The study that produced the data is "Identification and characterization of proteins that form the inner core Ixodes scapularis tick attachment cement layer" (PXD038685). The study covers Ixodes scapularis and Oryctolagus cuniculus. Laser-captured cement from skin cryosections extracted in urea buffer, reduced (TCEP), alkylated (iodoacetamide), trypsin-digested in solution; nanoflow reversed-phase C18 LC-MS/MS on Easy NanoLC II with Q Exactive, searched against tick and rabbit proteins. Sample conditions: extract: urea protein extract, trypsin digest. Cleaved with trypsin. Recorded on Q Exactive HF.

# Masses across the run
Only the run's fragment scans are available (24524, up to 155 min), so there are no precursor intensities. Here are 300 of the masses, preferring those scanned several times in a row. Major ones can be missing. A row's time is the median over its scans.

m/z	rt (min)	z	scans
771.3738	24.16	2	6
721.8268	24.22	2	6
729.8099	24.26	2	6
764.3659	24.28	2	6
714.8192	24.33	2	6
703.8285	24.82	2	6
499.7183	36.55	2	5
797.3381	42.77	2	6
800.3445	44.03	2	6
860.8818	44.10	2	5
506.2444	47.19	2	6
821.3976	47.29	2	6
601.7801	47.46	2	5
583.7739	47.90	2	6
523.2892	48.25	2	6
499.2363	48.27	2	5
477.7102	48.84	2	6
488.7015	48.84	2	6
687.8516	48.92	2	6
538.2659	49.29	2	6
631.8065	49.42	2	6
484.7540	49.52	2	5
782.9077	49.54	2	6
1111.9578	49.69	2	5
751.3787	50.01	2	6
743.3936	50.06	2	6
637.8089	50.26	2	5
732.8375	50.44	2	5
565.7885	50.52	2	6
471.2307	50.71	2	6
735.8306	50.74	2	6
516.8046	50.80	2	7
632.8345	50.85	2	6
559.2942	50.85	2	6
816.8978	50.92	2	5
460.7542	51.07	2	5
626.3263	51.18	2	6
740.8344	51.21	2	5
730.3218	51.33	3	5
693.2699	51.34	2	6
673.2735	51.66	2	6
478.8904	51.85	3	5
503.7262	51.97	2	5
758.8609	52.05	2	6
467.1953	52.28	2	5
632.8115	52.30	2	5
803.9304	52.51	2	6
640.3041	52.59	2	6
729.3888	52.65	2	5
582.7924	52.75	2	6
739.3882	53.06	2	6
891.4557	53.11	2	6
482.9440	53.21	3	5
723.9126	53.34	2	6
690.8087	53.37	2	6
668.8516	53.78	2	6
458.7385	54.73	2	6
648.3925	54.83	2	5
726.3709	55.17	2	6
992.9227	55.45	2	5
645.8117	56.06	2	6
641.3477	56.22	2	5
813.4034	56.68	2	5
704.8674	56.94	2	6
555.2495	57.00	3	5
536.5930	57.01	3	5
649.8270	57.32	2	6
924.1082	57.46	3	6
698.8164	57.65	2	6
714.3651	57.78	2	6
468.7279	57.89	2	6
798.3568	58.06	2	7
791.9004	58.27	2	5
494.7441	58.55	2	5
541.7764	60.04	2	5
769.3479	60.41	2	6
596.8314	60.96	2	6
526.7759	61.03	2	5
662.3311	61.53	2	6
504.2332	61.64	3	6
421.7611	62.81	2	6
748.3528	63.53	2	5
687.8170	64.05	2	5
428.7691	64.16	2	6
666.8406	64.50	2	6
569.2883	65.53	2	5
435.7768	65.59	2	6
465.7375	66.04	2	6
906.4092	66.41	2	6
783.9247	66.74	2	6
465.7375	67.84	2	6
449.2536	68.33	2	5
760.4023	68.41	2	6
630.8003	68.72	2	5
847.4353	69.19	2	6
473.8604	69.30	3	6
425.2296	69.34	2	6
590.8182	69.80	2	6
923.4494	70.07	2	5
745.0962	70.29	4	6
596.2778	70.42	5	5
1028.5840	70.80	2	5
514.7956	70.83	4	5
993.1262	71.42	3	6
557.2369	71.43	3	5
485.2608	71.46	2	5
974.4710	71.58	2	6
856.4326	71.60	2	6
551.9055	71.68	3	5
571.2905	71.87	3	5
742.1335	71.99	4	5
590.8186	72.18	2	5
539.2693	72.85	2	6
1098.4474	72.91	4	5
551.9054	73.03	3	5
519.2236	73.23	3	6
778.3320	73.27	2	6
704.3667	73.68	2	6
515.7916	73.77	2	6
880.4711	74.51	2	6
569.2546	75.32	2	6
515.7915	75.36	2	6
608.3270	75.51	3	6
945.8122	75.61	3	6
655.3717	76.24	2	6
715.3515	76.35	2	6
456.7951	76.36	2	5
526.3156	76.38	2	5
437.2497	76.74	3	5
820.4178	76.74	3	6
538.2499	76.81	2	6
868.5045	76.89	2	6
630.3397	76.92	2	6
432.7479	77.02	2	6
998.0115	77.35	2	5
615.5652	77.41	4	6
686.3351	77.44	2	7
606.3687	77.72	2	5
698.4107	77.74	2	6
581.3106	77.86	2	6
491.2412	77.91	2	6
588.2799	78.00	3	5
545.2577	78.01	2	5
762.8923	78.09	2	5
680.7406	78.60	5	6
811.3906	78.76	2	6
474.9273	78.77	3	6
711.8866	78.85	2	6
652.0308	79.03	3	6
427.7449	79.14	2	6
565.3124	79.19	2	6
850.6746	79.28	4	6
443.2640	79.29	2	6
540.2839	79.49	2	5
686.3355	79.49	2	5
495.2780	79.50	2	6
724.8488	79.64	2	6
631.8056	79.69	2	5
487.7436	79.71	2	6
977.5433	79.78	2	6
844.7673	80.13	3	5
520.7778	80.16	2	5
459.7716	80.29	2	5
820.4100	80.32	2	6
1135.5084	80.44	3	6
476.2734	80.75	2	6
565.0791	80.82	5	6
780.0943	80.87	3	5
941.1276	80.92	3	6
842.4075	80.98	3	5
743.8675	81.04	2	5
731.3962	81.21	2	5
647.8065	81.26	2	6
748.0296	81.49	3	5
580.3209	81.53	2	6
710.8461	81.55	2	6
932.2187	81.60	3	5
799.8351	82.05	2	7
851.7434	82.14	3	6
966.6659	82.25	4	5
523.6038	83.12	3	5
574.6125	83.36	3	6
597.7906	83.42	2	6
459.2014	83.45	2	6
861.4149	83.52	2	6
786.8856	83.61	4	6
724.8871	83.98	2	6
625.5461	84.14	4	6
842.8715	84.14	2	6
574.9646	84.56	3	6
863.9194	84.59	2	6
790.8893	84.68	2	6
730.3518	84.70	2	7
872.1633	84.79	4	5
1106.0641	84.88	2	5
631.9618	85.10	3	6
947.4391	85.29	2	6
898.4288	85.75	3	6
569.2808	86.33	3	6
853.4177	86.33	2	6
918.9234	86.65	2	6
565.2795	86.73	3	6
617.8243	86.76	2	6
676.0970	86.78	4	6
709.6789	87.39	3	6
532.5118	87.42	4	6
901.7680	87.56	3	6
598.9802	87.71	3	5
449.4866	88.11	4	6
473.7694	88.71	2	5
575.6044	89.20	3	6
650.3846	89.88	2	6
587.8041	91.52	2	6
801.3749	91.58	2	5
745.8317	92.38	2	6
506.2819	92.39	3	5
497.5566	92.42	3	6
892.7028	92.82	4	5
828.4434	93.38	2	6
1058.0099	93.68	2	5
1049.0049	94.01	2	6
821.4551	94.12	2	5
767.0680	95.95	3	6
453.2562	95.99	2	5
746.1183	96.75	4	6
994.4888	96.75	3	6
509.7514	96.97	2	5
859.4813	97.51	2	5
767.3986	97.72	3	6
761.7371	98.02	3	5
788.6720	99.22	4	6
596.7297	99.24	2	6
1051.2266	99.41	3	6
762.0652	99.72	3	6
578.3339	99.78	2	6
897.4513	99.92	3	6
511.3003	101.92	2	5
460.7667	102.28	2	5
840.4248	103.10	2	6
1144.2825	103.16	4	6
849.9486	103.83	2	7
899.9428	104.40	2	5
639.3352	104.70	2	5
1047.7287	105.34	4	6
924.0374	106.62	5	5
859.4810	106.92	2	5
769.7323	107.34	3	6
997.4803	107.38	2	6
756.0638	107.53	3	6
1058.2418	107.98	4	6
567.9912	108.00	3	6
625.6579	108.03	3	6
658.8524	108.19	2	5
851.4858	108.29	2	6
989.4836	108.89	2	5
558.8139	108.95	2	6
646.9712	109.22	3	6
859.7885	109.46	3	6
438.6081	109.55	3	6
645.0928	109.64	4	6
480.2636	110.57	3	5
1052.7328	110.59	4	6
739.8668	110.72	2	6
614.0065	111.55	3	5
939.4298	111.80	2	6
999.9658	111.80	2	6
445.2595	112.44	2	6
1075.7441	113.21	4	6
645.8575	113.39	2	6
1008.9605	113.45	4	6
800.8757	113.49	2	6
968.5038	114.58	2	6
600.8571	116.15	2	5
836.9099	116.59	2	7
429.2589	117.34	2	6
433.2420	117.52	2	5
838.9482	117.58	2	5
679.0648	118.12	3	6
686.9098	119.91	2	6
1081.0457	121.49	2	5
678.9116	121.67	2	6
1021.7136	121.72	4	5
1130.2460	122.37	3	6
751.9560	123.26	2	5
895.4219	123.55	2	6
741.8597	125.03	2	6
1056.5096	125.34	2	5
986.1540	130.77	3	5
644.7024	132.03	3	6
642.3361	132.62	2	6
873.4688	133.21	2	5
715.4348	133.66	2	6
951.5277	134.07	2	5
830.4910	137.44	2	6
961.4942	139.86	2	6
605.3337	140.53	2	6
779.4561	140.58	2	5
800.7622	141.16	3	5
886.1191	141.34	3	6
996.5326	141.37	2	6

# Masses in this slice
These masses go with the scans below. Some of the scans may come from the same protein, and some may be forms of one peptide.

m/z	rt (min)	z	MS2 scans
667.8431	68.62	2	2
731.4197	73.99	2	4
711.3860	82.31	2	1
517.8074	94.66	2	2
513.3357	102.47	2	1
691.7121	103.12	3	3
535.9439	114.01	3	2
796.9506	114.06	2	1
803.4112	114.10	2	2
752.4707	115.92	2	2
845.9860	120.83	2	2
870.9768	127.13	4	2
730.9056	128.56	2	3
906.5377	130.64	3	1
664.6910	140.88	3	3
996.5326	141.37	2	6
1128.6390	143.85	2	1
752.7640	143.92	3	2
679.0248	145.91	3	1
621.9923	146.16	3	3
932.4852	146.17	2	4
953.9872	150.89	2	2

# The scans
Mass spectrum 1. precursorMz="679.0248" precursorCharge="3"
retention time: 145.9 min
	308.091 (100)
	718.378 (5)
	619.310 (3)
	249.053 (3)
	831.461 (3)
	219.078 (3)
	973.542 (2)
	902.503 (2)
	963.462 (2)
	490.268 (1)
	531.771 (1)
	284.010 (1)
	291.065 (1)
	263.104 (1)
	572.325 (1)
Top candidate: (+43.01)-KGFPVFDEVAALVEEVSR
Match confidence: very low, 25%
Other contenders: K(+43.01)GFPVFDEVAALVEEVSR [very low, 10%]; another sequence or form [moderate, 65%]
The peaks do not settle the modification site.
From: Putative selenoprotein t/w/m 3 (A0A4D5RKA7), if the peptide is right
Interpreted peaks (top candidate): 490.268 [y4]; 531.771 [b9^2+]; 572.325 [b5]; 619.310 [y5]; 718.378 [y6]; 831.461 [y7]; 902.503 [y8]; 963.462 [b8]; 973.542 [y9]

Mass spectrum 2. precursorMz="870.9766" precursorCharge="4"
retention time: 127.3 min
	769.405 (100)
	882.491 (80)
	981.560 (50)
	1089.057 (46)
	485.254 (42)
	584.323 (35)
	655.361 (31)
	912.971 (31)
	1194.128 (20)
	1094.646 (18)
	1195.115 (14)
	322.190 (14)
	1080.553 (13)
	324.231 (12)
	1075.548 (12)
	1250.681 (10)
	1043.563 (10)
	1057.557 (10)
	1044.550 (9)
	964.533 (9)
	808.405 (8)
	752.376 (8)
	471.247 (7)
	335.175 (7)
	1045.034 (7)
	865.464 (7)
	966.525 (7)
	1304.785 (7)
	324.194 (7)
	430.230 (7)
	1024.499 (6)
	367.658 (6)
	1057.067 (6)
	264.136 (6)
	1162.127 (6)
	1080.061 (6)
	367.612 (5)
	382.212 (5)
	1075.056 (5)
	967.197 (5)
Top candidate: DM(+15.99)TEDRIPEILERPLPPSAPLLVLNAVYFR
Match confidence: high, 90%
From: Serine protease inhibitor, putative (IscW_ISCW005088, B7PH24)
Interpreted peaks: 322.190 [y2]; 324.231 [int PLL]; 485.254 [y3]; 584.323 [y4]; 655.361 [y5]; 752.376 [y6-NH3]; 769.405 [y6]; 865.464 [y7-NH3]; 882.491 [y7]; 912.971 [b15^2+]; 964.533 [y8-NH3]; 966.525 [b26^3+]; 981.560 [y8]; 1045.034 [b18-NH3^2+]; 1080.061 [b19-H2O^2+]; 1080.553 [b19-NH3^2+]; 1089.057 [b19^2+]; 1094.646 [y9]; 1194.128 [b21^2+]; 1250.681 [b22^2+]; 1304.785 [y11]

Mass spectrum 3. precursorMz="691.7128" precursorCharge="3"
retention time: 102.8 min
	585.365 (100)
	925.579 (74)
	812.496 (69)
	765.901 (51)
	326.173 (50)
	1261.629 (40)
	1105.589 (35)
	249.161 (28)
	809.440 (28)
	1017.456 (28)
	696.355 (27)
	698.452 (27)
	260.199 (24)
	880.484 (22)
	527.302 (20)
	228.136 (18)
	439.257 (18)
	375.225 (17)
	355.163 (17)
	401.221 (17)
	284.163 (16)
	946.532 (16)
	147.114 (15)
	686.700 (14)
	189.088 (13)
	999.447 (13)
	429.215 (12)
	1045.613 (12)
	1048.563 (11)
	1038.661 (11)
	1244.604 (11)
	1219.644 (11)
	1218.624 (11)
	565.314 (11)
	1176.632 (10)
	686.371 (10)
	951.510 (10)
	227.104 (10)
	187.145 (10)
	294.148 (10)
Top candidate: no confident match

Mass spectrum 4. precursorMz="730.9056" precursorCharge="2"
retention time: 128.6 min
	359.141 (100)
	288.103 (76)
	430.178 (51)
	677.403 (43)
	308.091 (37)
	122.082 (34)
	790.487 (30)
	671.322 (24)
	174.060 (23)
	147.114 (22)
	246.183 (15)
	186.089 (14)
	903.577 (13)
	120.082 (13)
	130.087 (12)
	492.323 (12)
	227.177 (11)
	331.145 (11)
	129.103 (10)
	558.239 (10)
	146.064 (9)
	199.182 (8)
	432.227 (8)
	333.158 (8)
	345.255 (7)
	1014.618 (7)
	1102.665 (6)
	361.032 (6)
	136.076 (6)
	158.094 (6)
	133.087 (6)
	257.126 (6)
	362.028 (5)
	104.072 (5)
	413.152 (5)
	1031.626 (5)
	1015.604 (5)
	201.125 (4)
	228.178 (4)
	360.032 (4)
Top candidate: (+42.01)-MNAAQLIGQFVVK
Match confidence: very high, 99%
From: Uncharacterized protein (IscW_ISCW010600, B7Q6R6)
Interpreted peaks: 120.082 [immonium F]; 129.103 [y1-H2O]; 130.087 [y1-NH3]; 146.064 [a1]; 147.114 [y1]; 158.094 [int NA-CO]; 174.060 [b1]; 186.089 [int NA]; 199.182 [int LI-CO]; 227.177 [int LI]; 246.183 [y2]; 257.126 [int NAA]; 288.103 [b2]; 331.145 [a3]; 333.158 [int GQF]; 345.255 [y3]; 359.141 [b3]; 413.152 [b4-NH3]; 430.178 [b4]; 432.227 [int GQFV]; 492.323 [y4]; 558.239 [b5]; 671.322 [b6]; 677.403 [y6]; 790.487 [y7]; 903.577 [y8]; 1031.626 [y9]; 1102.665 [y10]

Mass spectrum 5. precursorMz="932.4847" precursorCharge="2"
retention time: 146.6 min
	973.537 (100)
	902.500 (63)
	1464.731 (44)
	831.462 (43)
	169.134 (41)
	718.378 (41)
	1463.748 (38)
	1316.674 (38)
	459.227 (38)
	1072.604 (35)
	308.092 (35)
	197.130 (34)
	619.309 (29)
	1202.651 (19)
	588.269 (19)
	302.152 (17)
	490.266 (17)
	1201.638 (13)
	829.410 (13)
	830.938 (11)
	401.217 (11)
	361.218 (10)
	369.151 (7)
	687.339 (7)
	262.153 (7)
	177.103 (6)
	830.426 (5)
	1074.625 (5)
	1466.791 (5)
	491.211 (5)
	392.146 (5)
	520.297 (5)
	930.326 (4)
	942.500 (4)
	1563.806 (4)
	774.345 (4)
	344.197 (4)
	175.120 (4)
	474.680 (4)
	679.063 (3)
Top candidate: GFPVFDEVAALVEEVSR
Match confidence: very high, 99%
From: Putative selenoprotein t/w/m 3 (A0A4D5RKA7)
Interpreted peaks: 169.134 [int PV-CO]; 175.120 [y1]; 177.103 [a2]; 197.130 [int PV]; 262.153 [y2]; 302.152 [b3]; 344.197 [y3-NH3]; 361.218 [y3]; 392.146 [int FDE]; 401.217 [b4]; 459.227 [int PVFD]; 490.266 [y4]; 588.269 [int PVFDE]; 619.309 [y5]; 687.339 [int PVFDEV]; 718.378 [y6]; 774.345 [b7-H2O]; 831.462 [y7]; 902.500 [y8]; 973.537 [y9]; 1072.604 [y10]; 1201.638 [y11]; 1202.651 [y11 13C]; 1316.674 [y12]; 1463.748 [y13]

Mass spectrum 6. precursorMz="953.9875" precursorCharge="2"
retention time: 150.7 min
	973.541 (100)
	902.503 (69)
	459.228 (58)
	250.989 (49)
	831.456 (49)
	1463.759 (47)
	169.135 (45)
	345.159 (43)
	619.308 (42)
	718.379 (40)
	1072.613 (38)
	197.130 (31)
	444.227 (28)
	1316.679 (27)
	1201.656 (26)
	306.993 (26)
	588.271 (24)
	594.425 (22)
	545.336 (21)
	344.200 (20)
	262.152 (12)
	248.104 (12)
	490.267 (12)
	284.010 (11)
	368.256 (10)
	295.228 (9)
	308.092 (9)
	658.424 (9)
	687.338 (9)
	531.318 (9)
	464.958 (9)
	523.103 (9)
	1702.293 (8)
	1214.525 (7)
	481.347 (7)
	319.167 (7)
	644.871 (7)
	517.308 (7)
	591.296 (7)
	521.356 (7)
Against scan 5, the neutral mass is about 43.01 Da heavier. Recurring here: scan 5's y6, y7, y8, y9, y10, y11, y12 and y13. Moved by the same mass: that scan's b3 to 345.159, b4 to 444.227.
Top candidate: (+43.01)-GFPVFDEVAALVEEVSR
Match confidence: high, 90%
From: Putative selenoprotein t/w/m 3 (A0A4D5RKA7)
Interpreted peaks: 169.135 [int PV-CO]; 197.130 [int PV]; 248.104 [b2]; 262.152 [y2]; 344.200 [y3-NH3]; 345.159 [b3]; 444.227 [b4]; 459.228 [int PVFD]; 490.267 [y4]; 588.271 [int PVFDE]; 591.296 [b5]; 619.308 [y5]; 687.338 [int PVFDEV]; 718.379 [y6]; 831.456 [y7]; 902.503 [y8]; 973.541 [y9]; 1072.613 [y10]; 1201.656 [y11]; 1316.679 [y12]; 1463.759 [y13]

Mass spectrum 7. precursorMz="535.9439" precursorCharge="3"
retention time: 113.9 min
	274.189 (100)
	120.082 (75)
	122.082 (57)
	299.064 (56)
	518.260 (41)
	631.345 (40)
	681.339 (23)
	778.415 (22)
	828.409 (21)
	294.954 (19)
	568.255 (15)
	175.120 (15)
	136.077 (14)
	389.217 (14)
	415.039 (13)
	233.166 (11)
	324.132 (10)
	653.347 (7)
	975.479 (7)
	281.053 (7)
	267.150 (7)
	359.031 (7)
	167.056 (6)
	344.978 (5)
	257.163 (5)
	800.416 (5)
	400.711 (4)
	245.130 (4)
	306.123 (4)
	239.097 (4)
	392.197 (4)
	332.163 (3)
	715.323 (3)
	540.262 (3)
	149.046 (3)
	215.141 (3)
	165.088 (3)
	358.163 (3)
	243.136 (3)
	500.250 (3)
Top candidate: ADHPFIFFIEDVR
Match confidence: very high, 99%
From: Serine protease inhibitor, putative (IscW_ISCW005088, B7PH24)
Interpreted peaks: 120.082 [immonium F]; 175.120 [y1]; 215.141 [int IE-CO]; 243.136 [int IE]; 245.130 [int PF]; 257.163 [y2-NH3]; 274.189 [y2]; 306.123 [b3-H2O]; 324.132 [b3]; 358.163 [int IED]; 389.217 [y3]; 500.250 [y4-H2O]; 518.260 [y4]; 540.262 [a5]; 568.255 [b5]; 631.345 [y5]; 653.347 [a6]; 681.339 [b6]; 778.415 [y6]; 800.416 [a7]; 828.409 [b7]; 975.479 [b8]

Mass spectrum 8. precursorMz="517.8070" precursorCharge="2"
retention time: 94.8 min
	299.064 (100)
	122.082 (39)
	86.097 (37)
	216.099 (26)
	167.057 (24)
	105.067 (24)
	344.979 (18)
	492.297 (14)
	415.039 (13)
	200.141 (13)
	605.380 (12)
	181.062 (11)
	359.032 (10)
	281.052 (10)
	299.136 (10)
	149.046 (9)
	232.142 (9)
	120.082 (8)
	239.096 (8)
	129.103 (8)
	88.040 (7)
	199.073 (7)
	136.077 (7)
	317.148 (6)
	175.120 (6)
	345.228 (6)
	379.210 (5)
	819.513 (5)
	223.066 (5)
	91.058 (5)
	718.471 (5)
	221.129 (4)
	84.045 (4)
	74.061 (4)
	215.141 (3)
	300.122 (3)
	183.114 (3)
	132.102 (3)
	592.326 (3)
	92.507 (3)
Top candidate: SQTLLFLGR
Match confidence: very high, 99%
From: Serine protease inhibitor, putative (IscW_ISCW005088, B7PH24)
Interpreted peaks: 74.061 [immonium T]; 84.045 [immonium Q-NH3]; 86.097 [immonium L/I]; 120.082 [immonium F]; 175.120 [y1]; 199.073 [b2-NH3]; 216.099 [b2]; 232.142 [y2]; 299.136 [b3-H2O]; 300.122 [b3-NH3]; 317.148 [b3]; 345.228 [y3]; 492.297 [y4]; 605.380 [y5]; 718.471 [y6]; 819.513 [y7]

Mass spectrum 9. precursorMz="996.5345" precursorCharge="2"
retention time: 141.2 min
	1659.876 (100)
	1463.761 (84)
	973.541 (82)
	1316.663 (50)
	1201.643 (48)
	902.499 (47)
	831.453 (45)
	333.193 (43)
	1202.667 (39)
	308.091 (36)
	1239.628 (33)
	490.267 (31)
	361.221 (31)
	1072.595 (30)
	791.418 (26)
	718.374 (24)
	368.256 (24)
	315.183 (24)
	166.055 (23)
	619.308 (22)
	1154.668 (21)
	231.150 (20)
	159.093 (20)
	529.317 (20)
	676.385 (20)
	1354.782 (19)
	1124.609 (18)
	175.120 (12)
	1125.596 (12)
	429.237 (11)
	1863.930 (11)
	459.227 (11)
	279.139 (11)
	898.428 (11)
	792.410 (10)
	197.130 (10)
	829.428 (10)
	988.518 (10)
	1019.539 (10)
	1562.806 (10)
Against scan 5, the neutral mass is about 128.10 Da heavier. Shared peaks include scan 5's y6, y7, y8, y9, y10, y11, y12 and y13. Moved by the same mass: scan 5's b4 to 529.317 (b5 here).
Top candidate: KGFPVFDEVAALVEEVSR
Match confidence: very high, 99%
From: Putative selenoprotein t/w/m 3 (A0A4D5RKA7)
Interpreted peaks: 175.120 [y1]; 197.130 [int PV]; 315.183 [b3-H2O]; 333.193 [b3]; 361.221 [y3]; 459.227 [int PVFD]; 490.267 [y4]; 529.317 [b5]; 619.308 [y5]; 676.385 [b6]; 718.374 [y6]; 791.418 [b7]; 831.453 [y7]; 902.499 [y8]; 973.541 [y9]; 1019.539 [b9]; 1072.595 [y10]; 1201.643 [y11]; 1316.663 [y12]; 1463.761 [y13]; 1562.806 [y14]; 1659.876 [y15]; 1863.930 [y17]

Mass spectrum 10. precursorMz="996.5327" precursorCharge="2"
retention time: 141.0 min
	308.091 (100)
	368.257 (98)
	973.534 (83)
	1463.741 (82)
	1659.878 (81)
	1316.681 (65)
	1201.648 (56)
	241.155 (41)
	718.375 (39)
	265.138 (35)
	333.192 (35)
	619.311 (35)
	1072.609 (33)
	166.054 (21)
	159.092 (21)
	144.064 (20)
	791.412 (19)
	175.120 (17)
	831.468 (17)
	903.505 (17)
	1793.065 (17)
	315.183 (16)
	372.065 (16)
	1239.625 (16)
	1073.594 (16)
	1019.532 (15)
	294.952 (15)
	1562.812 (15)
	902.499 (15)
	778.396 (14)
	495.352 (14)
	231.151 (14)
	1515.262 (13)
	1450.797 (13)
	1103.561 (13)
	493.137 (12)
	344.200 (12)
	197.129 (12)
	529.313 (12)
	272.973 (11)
The same precursor as scan 9 and at about the same time. Shared peaks include that scan's y8, y9, y10, y11, y12, y13, y14 and y15.
Top candidate: KGFPVFDEVAALVEEVSR
Match confidence: very high, 99%
From: Putative selenoprotein t/w/m 3 (A0A4D5RKA7)
Interpreted peaks: 175.120 [y1]; 197.129 [int PV]; 315.183 [b3-H2O]; 333.192 [b3]; 344.200 [int FPV]; 529.313 [b5]; 619.311 [y5]; 718.375 [y6]; 791.412 [b7]; 831.468 [y7]; 902.499 [y8]; 973.534 [y9]; 1019.532 [b9]; 1072.609 [y10]; 1201.648 [y11]; 1316.681 [y12]; 1463.741 [y13]; 1562.812 [y14]; 1659.878 [y15]

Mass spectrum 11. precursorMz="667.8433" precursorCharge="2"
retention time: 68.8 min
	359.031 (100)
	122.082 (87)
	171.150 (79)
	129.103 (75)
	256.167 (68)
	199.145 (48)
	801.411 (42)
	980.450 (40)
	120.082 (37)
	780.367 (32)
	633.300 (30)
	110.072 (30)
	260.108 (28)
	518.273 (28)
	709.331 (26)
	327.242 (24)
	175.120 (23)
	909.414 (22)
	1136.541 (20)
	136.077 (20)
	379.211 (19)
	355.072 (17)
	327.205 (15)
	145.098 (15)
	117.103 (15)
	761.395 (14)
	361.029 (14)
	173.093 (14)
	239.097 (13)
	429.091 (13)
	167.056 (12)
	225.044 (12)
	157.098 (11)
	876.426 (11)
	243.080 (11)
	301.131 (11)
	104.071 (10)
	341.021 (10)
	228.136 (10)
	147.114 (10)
Top candidate: VVGVAEASQDFGR
Match confidence: very high, 99%
From: Secreted salivary gland peptide, putative (8038825, B7QBN8)
Interpreted peaks: 120.082 [immonium F]; 171.150 [a2]; 175.120 [y1]; 199.145 [b2]; 228.136 [int GVA]; 256.167 [b3]; 327.205 [int VGVA]; 379.211 [y3]; 709.331 [y6]; 780.367 [y7]; 909.414 [y8]; 980.450 [y9]; 1136.541 [y11]
Likely co-fragmented peptide: KYHFEGLTFDKDGNTAR (3+), giving 518.273 [y5]; 633.300 [y6]; 761.395 [y7]; 876.426 [y8]

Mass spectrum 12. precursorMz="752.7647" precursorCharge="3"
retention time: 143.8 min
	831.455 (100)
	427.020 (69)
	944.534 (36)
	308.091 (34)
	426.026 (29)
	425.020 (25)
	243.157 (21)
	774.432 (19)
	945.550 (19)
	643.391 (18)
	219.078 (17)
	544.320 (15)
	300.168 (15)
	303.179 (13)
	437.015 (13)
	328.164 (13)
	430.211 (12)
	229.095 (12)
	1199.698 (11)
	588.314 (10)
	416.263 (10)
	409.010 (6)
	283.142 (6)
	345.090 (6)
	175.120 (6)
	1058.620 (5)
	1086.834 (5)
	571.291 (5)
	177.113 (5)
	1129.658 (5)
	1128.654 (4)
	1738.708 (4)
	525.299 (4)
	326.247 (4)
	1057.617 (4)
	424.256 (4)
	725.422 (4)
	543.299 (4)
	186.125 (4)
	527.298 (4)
Top candidate: GGNVFLSPVSVAAILGMVQLGAR
Match confidence: very high, 99%
From: Serine protease inhibitor, putative (IscW_ISCW005088, B7PH24)
Interpreted peaks: 175.120 [y1]; 229.095 [b3]; 300.168 [a4]; 303.179 [y3]; 328.164 [b4]; 416.263 [y4]; 527.298 [y5-NH3]; 544.320 [y5]; 571.291 [b6-NH3]; 588.314 [b6]; 643.391 [y6]; 774.432 [y7]; 831.455 [y8]; 944.534 [y9]; 1057.617 [y10]; 1058.620 [y10 13C]; 1128.654 [y11]; 1129.658 [y11 13C]; 1199.698 [y12]

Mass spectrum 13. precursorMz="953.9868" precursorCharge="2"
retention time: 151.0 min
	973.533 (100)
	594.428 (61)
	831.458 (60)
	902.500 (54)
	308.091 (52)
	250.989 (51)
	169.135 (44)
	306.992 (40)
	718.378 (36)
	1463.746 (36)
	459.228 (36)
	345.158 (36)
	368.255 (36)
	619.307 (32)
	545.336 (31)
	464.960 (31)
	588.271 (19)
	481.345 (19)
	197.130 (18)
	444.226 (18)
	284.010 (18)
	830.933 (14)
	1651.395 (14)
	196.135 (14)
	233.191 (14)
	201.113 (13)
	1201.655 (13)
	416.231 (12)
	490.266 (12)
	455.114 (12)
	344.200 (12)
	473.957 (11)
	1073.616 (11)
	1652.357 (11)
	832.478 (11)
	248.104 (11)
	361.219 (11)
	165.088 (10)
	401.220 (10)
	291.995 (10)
The same precursor as scan 6 and at about the same time. Recurring here: scan 6's y4, y5, y6, y7, y8, y9, y11 and y13.
Top candidate: (+43.01)-GFPVFDEVAALVEEVSR
Match confidence: high, 90%
From: Putative selenoprotein t/w/m 3 (A0A4D5RKA7)
Interpreted peaks: 248.104 [b2]; 344.200 [int FPV]; 345.158 [b3]; 361.219 [y3]; 416.231 [a4]; 444.226 [b4]; 459.228 [int PVFD]; 490.266 [y4]; 588.271 [int PVFDE]; 619.307 [y5]; 718.378 [y6]; 831.458 [y7]; 902.500 [y8]; 973.533 [y9]; 1201.655 [y11]; 1463.746 [y13]

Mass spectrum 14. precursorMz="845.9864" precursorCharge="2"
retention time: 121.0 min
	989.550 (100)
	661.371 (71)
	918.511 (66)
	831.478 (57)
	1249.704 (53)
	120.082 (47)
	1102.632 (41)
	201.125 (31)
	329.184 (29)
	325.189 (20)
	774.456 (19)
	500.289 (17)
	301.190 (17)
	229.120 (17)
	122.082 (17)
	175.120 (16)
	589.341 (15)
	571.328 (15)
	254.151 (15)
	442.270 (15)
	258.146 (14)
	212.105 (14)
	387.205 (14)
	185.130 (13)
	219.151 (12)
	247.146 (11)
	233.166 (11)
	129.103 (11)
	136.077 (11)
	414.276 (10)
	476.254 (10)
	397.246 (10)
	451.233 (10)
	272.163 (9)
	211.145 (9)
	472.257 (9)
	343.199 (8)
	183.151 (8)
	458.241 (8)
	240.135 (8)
Top candidate: IASAVFIASGLPIFER
Match confidence: very high, 99%
From: Serine protease inhibitor, putative (IscW_ISCW005088, B7PH24)
Interpreted peaks: 120.082 [immonium F]; 175.120 [y1]; 183.151 [int LP-CO]; 185.130 [b2]; 211.145 [int LP]; 219.151 [int VF-CO]; 240.135 [int SAV-H2O]; 247.146 [int VF]; 254.151 [b3-H2O]; 258.146 [int SAV]; 272.163 [b3]; 325.189 [b4-H2O]; 329.184 [int ASAV]; 343.199 [b4]; 414.276 [a5]; 442.270 [b5]; 451.233 [y3]; 571.328 [b6-H2O]; 589.341 [b6]; 661.371 [y5]; 774.456 [y6]; 831.478 [y7]; 918.511 [y8]; 989.550 [y9]; 1102.632 [y10]; 1249.704 [y11]

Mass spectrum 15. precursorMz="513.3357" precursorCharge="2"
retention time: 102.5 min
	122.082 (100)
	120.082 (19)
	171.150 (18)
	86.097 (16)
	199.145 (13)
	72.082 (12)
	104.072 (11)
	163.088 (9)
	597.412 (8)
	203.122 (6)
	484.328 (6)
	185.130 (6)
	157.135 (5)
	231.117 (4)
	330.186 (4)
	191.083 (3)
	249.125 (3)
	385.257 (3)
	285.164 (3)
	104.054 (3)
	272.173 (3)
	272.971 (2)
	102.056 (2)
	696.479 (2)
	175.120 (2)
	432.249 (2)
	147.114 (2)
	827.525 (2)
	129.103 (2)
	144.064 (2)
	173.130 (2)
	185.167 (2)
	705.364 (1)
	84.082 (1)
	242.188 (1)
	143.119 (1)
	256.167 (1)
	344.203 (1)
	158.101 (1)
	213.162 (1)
Top candidate: VVMVLVLPR
Match confidence: very high, 99%
From: Serine protease inhibitor, putative (IscW_ISCW005088, B7PH24)
Interpreted peaks: 72.082 [immonium V]; 86.097 [immonium L/I]; 104.054 [immonium M]; 171.150 [a2]; 175.120 [y1]; 199.145 [b2]; 272.173 [y2]; 330.186 [b3]; 344.203 [int MVL]; 385.257 [y3]; 484.328 [y4]; 597.412 [y5]; 696.479 [y6]; 827.525 [y7]

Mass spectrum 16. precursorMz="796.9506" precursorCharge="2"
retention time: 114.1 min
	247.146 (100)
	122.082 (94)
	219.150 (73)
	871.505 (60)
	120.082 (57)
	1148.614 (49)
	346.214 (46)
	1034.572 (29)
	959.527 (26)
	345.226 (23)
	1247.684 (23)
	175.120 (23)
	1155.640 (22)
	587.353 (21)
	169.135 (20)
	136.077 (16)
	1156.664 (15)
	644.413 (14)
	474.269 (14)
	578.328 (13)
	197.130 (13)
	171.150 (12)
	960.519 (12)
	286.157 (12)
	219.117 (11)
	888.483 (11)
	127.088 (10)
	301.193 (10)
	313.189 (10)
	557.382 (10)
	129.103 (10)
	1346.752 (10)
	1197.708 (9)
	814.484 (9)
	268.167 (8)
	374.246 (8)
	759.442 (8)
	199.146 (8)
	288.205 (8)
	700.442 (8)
Top candidate: FVVVNYGNILEGLR
Match confidence: very high, 99%
From: Metalloendopeptidase (IscW_ISCW016405, B7P1X1)
Interpreted peaks: 120.082 [immonium F]; 136.077 [immonium Y]; 171.150 [int VV-CO]; 175.120 [y1]; 199.146 [int VV]; 219.150 [a2]; 247.146 [b2]; 288.205 [y2]; 313.189 [int VVN]; 345.226 [y3]; 346.214 [b3]; 474.269 [y4]; 587.353 [y5]; 700.442 [y6]; 814.484 [y7]; 871.505 [y8]; 1034.572 [y9]; 1148.614 [y10]; 1247.684 [y11]; 1346.752 [y12]
Likely co-fragmented peptide: AFIQSTQVELLPVAEDSGLVLR (3+), giving 557.382 [y5]; 644.413 [y6]; 759.442 [y7]; 888.483 [y8]; 959.527 [y9]; 1155.640 [y11]

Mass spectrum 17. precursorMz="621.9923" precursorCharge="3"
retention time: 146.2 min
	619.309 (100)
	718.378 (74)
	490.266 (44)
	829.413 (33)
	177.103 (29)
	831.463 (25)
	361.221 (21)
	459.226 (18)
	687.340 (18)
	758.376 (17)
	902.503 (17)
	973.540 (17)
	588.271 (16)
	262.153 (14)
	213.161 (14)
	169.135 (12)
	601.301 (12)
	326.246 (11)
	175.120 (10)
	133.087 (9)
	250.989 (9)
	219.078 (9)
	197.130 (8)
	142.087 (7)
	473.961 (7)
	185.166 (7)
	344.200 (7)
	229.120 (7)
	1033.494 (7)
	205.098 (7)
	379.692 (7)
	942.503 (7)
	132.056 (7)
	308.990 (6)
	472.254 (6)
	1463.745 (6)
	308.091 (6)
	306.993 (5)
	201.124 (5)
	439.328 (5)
Same neutral mass as scan 5, at another charge and at about the same time. Recurring here: that scan's y3, y4, y5, y6, y7, y8, y9 and y13.
Top candidate: GFPVFDEVAALVEEVSR
Match confidence: very high, 99%
From: Putative selenoprotein t/w/m 3 (A0A4D5RKA7)
Interpreted peaks: 169.135 [int PV-CO]; 175.120 [y1]; 177.103 [a2]; 185.166 [int LV-CO]; 197.130 [int PV]; 201.124 [int EV-CO]; 205.098 [b2]; 213.161 [int LV]; 229.120 [int EV]; 262.153 [y2]; 344.200 [int FPV]; 361.221 [y3]; 459.226 [int PVFD]; 472.254 [y4-H2O]; 490.266 [y4]; 588.271 [int PVFDE]; 601.301 [y5-H2O]; 619.309 [y5]; 687.340 [int PVFDEV]; 718.378 [y6]; 831.463 [y7]; 902.503 [y8]; 973.540 [y9]; 1463.745 [y13]

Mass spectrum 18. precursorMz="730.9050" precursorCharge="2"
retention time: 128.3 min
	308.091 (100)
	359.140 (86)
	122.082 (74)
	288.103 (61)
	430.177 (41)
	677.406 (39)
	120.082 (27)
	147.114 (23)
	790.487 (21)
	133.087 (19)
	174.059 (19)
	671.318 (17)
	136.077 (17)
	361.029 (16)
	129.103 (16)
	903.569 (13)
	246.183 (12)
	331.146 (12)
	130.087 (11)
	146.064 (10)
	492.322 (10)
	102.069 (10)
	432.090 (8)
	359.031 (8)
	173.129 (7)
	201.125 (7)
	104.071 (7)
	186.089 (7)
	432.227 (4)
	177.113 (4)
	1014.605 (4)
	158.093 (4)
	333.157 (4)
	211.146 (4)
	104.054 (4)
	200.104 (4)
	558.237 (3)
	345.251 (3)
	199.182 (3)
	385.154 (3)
Same precursor as scan 4 and at about the same time. Recurring here: scan 4's b6, y1, y2, y3, y4, y6, y7 and y8.
Top candidate: (+42.01)-MNAAQLIGQFVVK
Match confidence: very high, 99%
From: Uncharacterized protein (IscW_ISCW010600, B7Q6R6)
Interpreted peaks: 104.054 [immonium M]; 120.082 [immonium F]; 129.103 [y1-H2O]; 130.087 [y1-NH3]; 146.064 [a1]; 147.114 [y1]; 158.093 [int NA-CO]; 174.059 [b1]; 186.089 [int NA]; 200.104 [int AQ]; 246.183 [y2]; 288.103 [b2]; 331.146 [a3]; 333.157 [int GQF]; 345.251 [y3]; 359.140 [b3]; 430.177 [b4]; 432.227 [int GQFV]; 492.322 [y4]; 558.237 [b5]; 671.318 [b6]; 677.406 [y6]; 790.487 [y7]; 903.569 [y8]; 1014.605 [y9-NH3]

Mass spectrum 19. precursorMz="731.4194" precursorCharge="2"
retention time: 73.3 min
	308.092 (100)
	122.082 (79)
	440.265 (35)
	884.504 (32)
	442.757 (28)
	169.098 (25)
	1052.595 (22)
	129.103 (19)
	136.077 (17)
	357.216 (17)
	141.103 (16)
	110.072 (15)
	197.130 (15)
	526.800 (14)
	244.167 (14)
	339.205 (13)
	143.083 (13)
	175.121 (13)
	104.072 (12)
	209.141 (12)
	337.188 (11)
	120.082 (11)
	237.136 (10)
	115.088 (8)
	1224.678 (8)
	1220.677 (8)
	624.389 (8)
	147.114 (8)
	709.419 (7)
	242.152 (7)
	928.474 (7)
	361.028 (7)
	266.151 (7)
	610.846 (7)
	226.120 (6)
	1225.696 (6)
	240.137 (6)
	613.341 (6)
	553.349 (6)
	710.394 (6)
Top candidate: unassigned

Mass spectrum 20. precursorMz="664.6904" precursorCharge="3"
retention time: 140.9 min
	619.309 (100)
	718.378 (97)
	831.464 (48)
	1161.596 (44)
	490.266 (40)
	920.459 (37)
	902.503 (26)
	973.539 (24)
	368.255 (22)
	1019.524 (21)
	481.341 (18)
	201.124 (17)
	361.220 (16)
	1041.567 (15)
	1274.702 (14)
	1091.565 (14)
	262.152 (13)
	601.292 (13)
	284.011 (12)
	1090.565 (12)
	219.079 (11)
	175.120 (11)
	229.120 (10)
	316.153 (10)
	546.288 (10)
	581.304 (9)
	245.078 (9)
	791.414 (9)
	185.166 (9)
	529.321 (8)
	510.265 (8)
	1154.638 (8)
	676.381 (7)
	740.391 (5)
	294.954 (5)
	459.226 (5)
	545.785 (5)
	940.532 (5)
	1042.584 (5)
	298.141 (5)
The same neutral mass as scan 10, in a different charge state and at about the same time. The peaks in common include that scan's b7, b9, y1, y5, y6, y7, y8 and y9.
Top candidate: KGFPVFDEVAALVEEVSR
Match confidence: very high, 99%
From: Putative selenoprotein t/w/m 3 (A0A4D5RKA7)
Interpreted peaks: 175.120 [y1]; 201.124 [int EV-CO]; 229.120 [int EV]; 245.078 [int DE]; 262.152 [y2]; 298.141 [int EVS-H2O]; 316.153 [int EVS]; 361.220 [y3]; 459.226 [int PVFD]; 490.266 [y4]; 510.265 [b9^2+]; 529.321 [b5]; 545.785 [b10^2+]; 581.304 [b11^2+]; 601.292 [y5-H2O]; 619.309 [y5]; 676.381 [b6]; 718.378 [y6]; 791.414 [b7]; 831.464 [y7]; 902.503 [y8]; 920.459 [b8]; 973.539 [y9]; 1019.524 [b9]; 1090.565 [b10]; 1091.565 [b10 13C]; 1161.596 [b11]

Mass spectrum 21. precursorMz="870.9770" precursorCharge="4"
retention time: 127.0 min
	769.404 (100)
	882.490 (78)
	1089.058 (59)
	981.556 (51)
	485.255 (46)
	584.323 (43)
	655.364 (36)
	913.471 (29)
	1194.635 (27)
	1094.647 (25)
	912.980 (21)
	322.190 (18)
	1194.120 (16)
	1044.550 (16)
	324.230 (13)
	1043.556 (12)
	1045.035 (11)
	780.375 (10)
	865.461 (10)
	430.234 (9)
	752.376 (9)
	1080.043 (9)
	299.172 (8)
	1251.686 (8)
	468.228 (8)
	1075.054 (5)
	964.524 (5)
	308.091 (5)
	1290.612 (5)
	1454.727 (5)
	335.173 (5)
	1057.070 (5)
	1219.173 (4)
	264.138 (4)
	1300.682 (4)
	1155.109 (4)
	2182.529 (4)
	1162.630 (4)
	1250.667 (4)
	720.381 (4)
The same precursor as scan 2 and at about the same time. Recurring here: that scan's y2, y3, y4, y5, y6, y7, y8 and y9.
Top candidate: DM(+15.99)TEDRIPEILERPLPPSAPLLVLNAVYFR
Match confidence: high, 90%
From: Serine protease inhibitor, putative (IscW_ISCW005088, B7PH24)
Interpreted peaks: 299.172 [int LNA]; 322.190 [y2]; 324.230 [int PLL]; 468.228 [y3-NH3]; 485.255 [y3]; 584.323 [y4]; 655.364 [y5]; 752.376 [y6-NH3]; 769.404 [y6]; 865.461 [y7-NH3]; 882.490 [y7]; 964.524 [y8-NH3]; 981.556 [y8]; 1045.035 [b18-NH3^2+]; 1080.043 [b19-H2O^2+]; 1089.058 [b19^2+]; 1094.647 [y9]; 1194.120 [b21^2+]; 1250.667 [b22^2+]

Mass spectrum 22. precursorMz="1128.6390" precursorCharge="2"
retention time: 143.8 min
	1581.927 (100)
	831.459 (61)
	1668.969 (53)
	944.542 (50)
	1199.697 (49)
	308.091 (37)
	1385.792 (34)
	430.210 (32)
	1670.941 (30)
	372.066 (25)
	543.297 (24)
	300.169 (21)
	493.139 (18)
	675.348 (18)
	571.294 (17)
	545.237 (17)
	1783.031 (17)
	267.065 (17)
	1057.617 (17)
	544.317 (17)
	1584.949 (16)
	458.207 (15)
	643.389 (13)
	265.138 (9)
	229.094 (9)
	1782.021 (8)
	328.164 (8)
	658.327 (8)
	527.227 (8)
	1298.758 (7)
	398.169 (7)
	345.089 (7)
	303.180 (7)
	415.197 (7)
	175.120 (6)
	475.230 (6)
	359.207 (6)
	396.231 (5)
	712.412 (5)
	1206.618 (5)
The same neutral mass as scan 12, in a different charge state and at about the same time. Shared peaks include that scan's y1, y3, y5, y6, y8, y9, y10 and y12.
Top candidate: GGNVFLSPVSVAAILGMVQLGAR
Match confidence: very high, 99%
From: Serine protease inhibitor, putative (IscW_ISCW005088, B7PH24)
Interpreted peaks: 175.120 [y1]; 229.094 [b3]; 300.169 [a4]; 303.180 [y3]; 328.164 [b4]; 458.207 [b5-NH3]; 475.230 [b5]; 544.317 [y5]; 571.294 [b6-NH3]; 643.389 [y6]; 658.327 [b7-NH3]; 675.348 [b7]; 831.459 [y8]; 944.542 [y9]; 1057.617 [y10]; 1199.697 [y12]; 1298.758 [y13]; 1385.792 [y14]; 1581.927 [y16]; 1668.969 [y17]; 1782.021 [y18]; 1783.031 [y18 13C]

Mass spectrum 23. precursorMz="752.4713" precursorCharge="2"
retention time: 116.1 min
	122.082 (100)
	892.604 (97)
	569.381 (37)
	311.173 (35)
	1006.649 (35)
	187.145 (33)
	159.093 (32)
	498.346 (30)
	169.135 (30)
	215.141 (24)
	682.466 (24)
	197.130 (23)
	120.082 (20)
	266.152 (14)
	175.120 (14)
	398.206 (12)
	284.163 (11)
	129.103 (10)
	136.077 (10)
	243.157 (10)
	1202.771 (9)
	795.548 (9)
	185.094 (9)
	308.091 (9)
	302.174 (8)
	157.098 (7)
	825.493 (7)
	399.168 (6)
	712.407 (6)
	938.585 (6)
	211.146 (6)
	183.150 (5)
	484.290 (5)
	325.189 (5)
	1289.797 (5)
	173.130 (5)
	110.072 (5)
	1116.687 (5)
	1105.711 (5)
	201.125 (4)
Top candidate: TLSPVNPLLAPLIR
Match confidence: very high, 99%
From: Metalloendopeptidase (IscW_ISCW016405, B7P1X1)
Interpreted peaks: 157.098 [int SP-CO]; 173.130 [int LS-CO]; 175.120 [y1]; 183.150 [int PL-CO]; 185.094 [int SP]; 187.145 [a2]; 197.130 [b2-H2O]; 201.125 [int LS]; 211.146 [int PL]; 215.141 [b2]; 284.163 [b3-H2O]; 302.174 [b3]; 311.173 [int PVN]; 325.189 [int NPL]; 398.206 [int SPVN]; 498.346 [y4]; 569.381 [y5]; 682.466 [y6]; 795.548 [y7]; 892.604 [y8]; 1006.649 [y9]; 1105.711 [y10]; 1202.771 [y11]; 1289.797 [y12]

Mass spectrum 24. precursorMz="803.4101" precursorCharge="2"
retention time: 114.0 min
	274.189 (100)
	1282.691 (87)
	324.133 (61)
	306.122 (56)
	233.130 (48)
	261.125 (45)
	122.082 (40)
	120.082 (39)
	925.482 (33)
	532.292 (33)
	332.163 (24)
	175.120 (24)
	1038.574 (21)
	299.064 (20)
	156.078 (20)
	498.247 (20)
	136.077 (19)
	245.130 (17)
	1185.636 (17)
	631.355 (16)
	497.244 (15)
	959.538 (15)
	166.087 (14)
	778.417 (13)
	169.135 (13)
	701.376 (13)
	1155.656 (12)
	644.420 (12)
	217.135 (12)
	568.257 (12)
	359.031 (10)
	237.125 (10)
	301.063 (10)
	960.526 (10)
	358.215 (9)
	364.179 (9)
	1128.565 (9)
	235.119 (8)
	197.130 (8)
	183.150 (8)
The same neutral mass as scan 7, in a different charge state and at about the same time. The peaks in common include scan 7's b3, b5, y1, y2, y5 and y6.
Top candidate: ADHPFIFFIEDVR
Match confidence: very high, 99%
From: Serine protease inhibitor, putative (IscW_ISCW005088, B7PH24)
Interpreted peaks: 120.082 [immonium F]; 175.120 [y1]; 217.135 [int PF-CO]; 235.119 [int HP]; 245.130 [int PF]; 274.189 [y2]; 306.122 [b3-H2O]; 324.133 [b3]; 332.163 [b6-H2O^2+]; 358.215 [int PFI]; 568.257 [b5]; 631.355 [y5]; 701.376 [y11-H2O^2+]; 778.417 [y6]; 925.482 [y7]; 1038.574 [y8]; 1185.636 [y9]; 1282.691 [y10]

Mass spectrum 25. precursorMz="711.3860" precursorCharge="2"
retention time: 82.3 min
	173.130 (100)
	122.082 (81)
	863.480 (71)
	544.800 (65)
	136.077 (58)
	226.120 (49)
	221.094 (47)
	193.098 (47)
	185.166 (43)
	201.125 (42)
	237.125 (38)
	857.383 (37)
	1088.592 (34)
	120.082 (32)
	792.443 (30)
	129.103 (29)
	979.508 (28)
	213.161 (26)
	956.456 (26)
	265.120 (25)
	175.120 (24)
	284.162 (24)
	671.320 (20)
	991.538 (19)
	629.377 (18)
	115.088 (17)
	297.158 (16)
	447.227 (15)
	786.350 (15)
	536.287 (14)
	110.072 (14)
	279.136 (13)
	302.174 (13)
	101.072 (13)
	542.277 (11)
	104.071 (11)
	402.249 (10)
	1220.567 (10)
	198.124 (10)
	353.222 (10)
Top candidate: GYLPQAYNLQVR
Match confidence: very high, 99%
From: Secreted GGY protein, putative (IscW_ISCW001141, B7P4L6)
Interpreted peaks: 101.072 [immonium Q]; 136.077 [immonium Y]; 175.120 [y1]; 193.098 [a2]; 221.094 [b2]; 297.158 [int PQA]; 402.249 [y3]; 536.287 [y9-NH3^2+]; 544.800 [y9^2+]; 629.377 [y5]; 792.443 [y6]; 863.480 [y7]; 991.538 [y8]; 1088.592 [y9]
Likely co-fragmented peptide: TVTYVADEFGYR (2+), giving 201.125 [b2]; 302.174 [b3]; 542.277 [y4]; 671.320 [y5]; 786.350 [y6]; 857.383 [y7]; 956.456 [y8]; 1220.567 [y10]

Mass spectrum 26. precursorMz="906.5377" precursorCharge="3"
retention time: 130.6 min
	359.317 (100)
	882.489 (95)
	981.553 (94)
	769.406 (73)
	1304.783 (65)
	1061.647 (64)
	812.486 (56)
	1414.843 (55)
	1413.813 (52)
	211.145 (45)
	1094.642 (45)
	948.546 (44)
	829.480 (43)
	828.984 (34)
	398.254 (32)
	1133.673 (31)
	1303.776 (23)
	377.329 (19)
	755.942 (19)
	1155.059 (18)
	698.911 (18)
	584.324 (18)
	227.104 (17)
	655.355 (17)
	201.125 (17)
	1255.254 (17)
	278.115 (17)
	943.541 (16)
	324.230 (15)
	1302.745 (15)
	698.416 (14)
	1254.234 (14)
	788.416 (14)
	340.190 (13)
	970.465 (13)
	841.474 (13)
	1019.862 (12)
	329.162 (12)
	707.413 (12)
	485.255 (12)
Compared with scan 2, the neutral mass is about 763.29 Da lighter. Shared peaks include scan 2's y3, y4, y5, y6, y7, y8, y9 and y11. Moved by the same mass, divided by the ion's charge: scan 2's b19^2+ to 707.413 (b13^2+ here), b21^2+ to 812.486 (b15^2+ here).
Top candidate: IPEILERPLPPSAPLLVLNAVYFR
Match confidence: very high, 99%
From: Serine protease inhibitor, putative (IscW_ISCW005088, B7PH24)
Interpreted peaks: 211.145 [b2]; 227.104 [int PE]; 324.230 [int PLL]; 340.190 [b3]; 485.255 [y3]; 584.324 [y4]; 655.355 [y5]; 698.416 [b13-H2O^2+]; 707.413 [b13^2+]; 755.942 [b14^2+]; 769.406 [y6]; 812.486 [b15^2+]; 828.984 [y15^2+]; 829.480 [y15^2+ 13C]; 882.489 [y7]; 981.553 [y8]; 1061.647 [b9]; 1094.642 [y9]; 1254.234 [y22^2+]; 1304.783 [y11]; 1413.813 [b13]

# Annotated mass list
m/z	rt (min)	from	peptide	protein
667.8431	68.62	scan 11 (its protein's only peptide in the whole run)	VVGVAEASQDFGR	Secreted salivary gland peptide, putative (B7QBN8) (rests on one peptide)
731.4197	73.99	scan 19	no label	-
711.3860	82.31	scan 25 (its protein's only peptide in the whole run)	GYLPQAYNLQVR	Secreted GGY protein, putative (B7P4L6) (rests on one peptide)
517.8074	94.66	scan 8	SQTLLFLGR	Serine protease inhibitor, putative (B7PH24)
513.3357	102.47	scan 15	VVMVLVLPR	Serine protease inhibitor, putative (B7PH24)
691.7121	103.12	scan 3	no label	-
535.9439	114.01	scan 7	ADHPFIFFIEDVR	Serine protease inhibitor, putative (B7PH24)
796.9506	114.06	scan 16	FVVVNYGNILEGLR	Metalloendopeptidase (B7P1X1)
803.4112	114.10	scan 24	ADHPFIFFIEDVR	Serine protease inhibitor, putative (B7PH24)
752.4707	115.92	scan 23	TLSPVNPLLAPLIR	Metalloendopeptidase (B7P1X1)
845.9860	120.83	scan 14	IASAVFIASGLPIFER	Serine protease inhibitor, putative (B7PH24)
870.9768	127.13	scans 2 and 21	DM(+15.99)TEDRIPEILERPLPPSAPLLVLNAVYFR	Serine protease inhibitor, putative (B7PH24)
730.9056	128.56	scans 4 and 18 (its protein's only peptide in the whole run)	(+42.01)-MNAAQLIGQFVVK	Uncharacterized protein (B7Q6R6) (rests on one peptide)
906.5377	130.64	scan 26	IPEILERPLPPSAPLLVLNAVYFR	Serine protease inhibitor, putative (B7PH24)
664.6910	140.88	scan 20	KGFPVFDEVAALVEEVSR	Putative selenoprotein t/w/m 3 (A0A4D5RKA7)
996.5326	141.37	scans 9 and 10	KGFPVFDEVAALVEEVSR	Putative selenoprotein t/w/m 3 (A0A4D5RKA7)
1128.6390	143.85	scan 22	GGNVFLSPVSVAAILGMVQLGAR	Serine protease inhibitor, putative (B7PH24)
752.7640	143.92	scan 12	GGNVFLSPVSVAAILGMVQLGAR	Serine protease inhibitor, putative (B7PH24)
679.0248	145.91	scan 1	(+43.01)-KGFPVFDEVAALVEEVSR (only a guess)	Putative selenoprotein t/w/m 3 (A0A4D5RKA7), if the peptide is right
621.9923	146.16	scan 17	GFPVFDEVAALVEEVSR	Putative selenoprotein t/w/m 3 (A0A4D5RKA7)
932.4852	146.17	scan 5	GFPVFDEVAALVEEVSR	Putative selenoprotein t/w/m 3 (A0A4D5RKA7)
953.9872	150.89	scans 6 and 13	(+43.01)-GFPVFDEVAALVEEVSR	Putative selenoprotein t/w/m 3 (A0A4D5RKA7)

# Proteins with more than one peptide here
- Scans 2, 7, 8, 12, 14, 15, 21, 22, 24 and 26: 7 peptides of Serine protease inhibitor, putative (IscW_ISCW005088, B7PH24). These scans cover residues 349-371, 418-433, 468-497, 555-563 and 678-699 of its 703 residues.
- Scans 5, 6, 9, 10, 13, 17 and 20: 2 peptides of Putative selenoprotein t/w/m 3 (A0A4D5RKA7). These scans cover residues 48-65 of its 77 residues. Scan 1 may belong here too.
- Scans 16 and 23: 2 peptides of Metalloendopeptidase (IscW_ISCW016405, B7P1X1). These scans cover residues 190-203 and 240-253 of its 432 residues.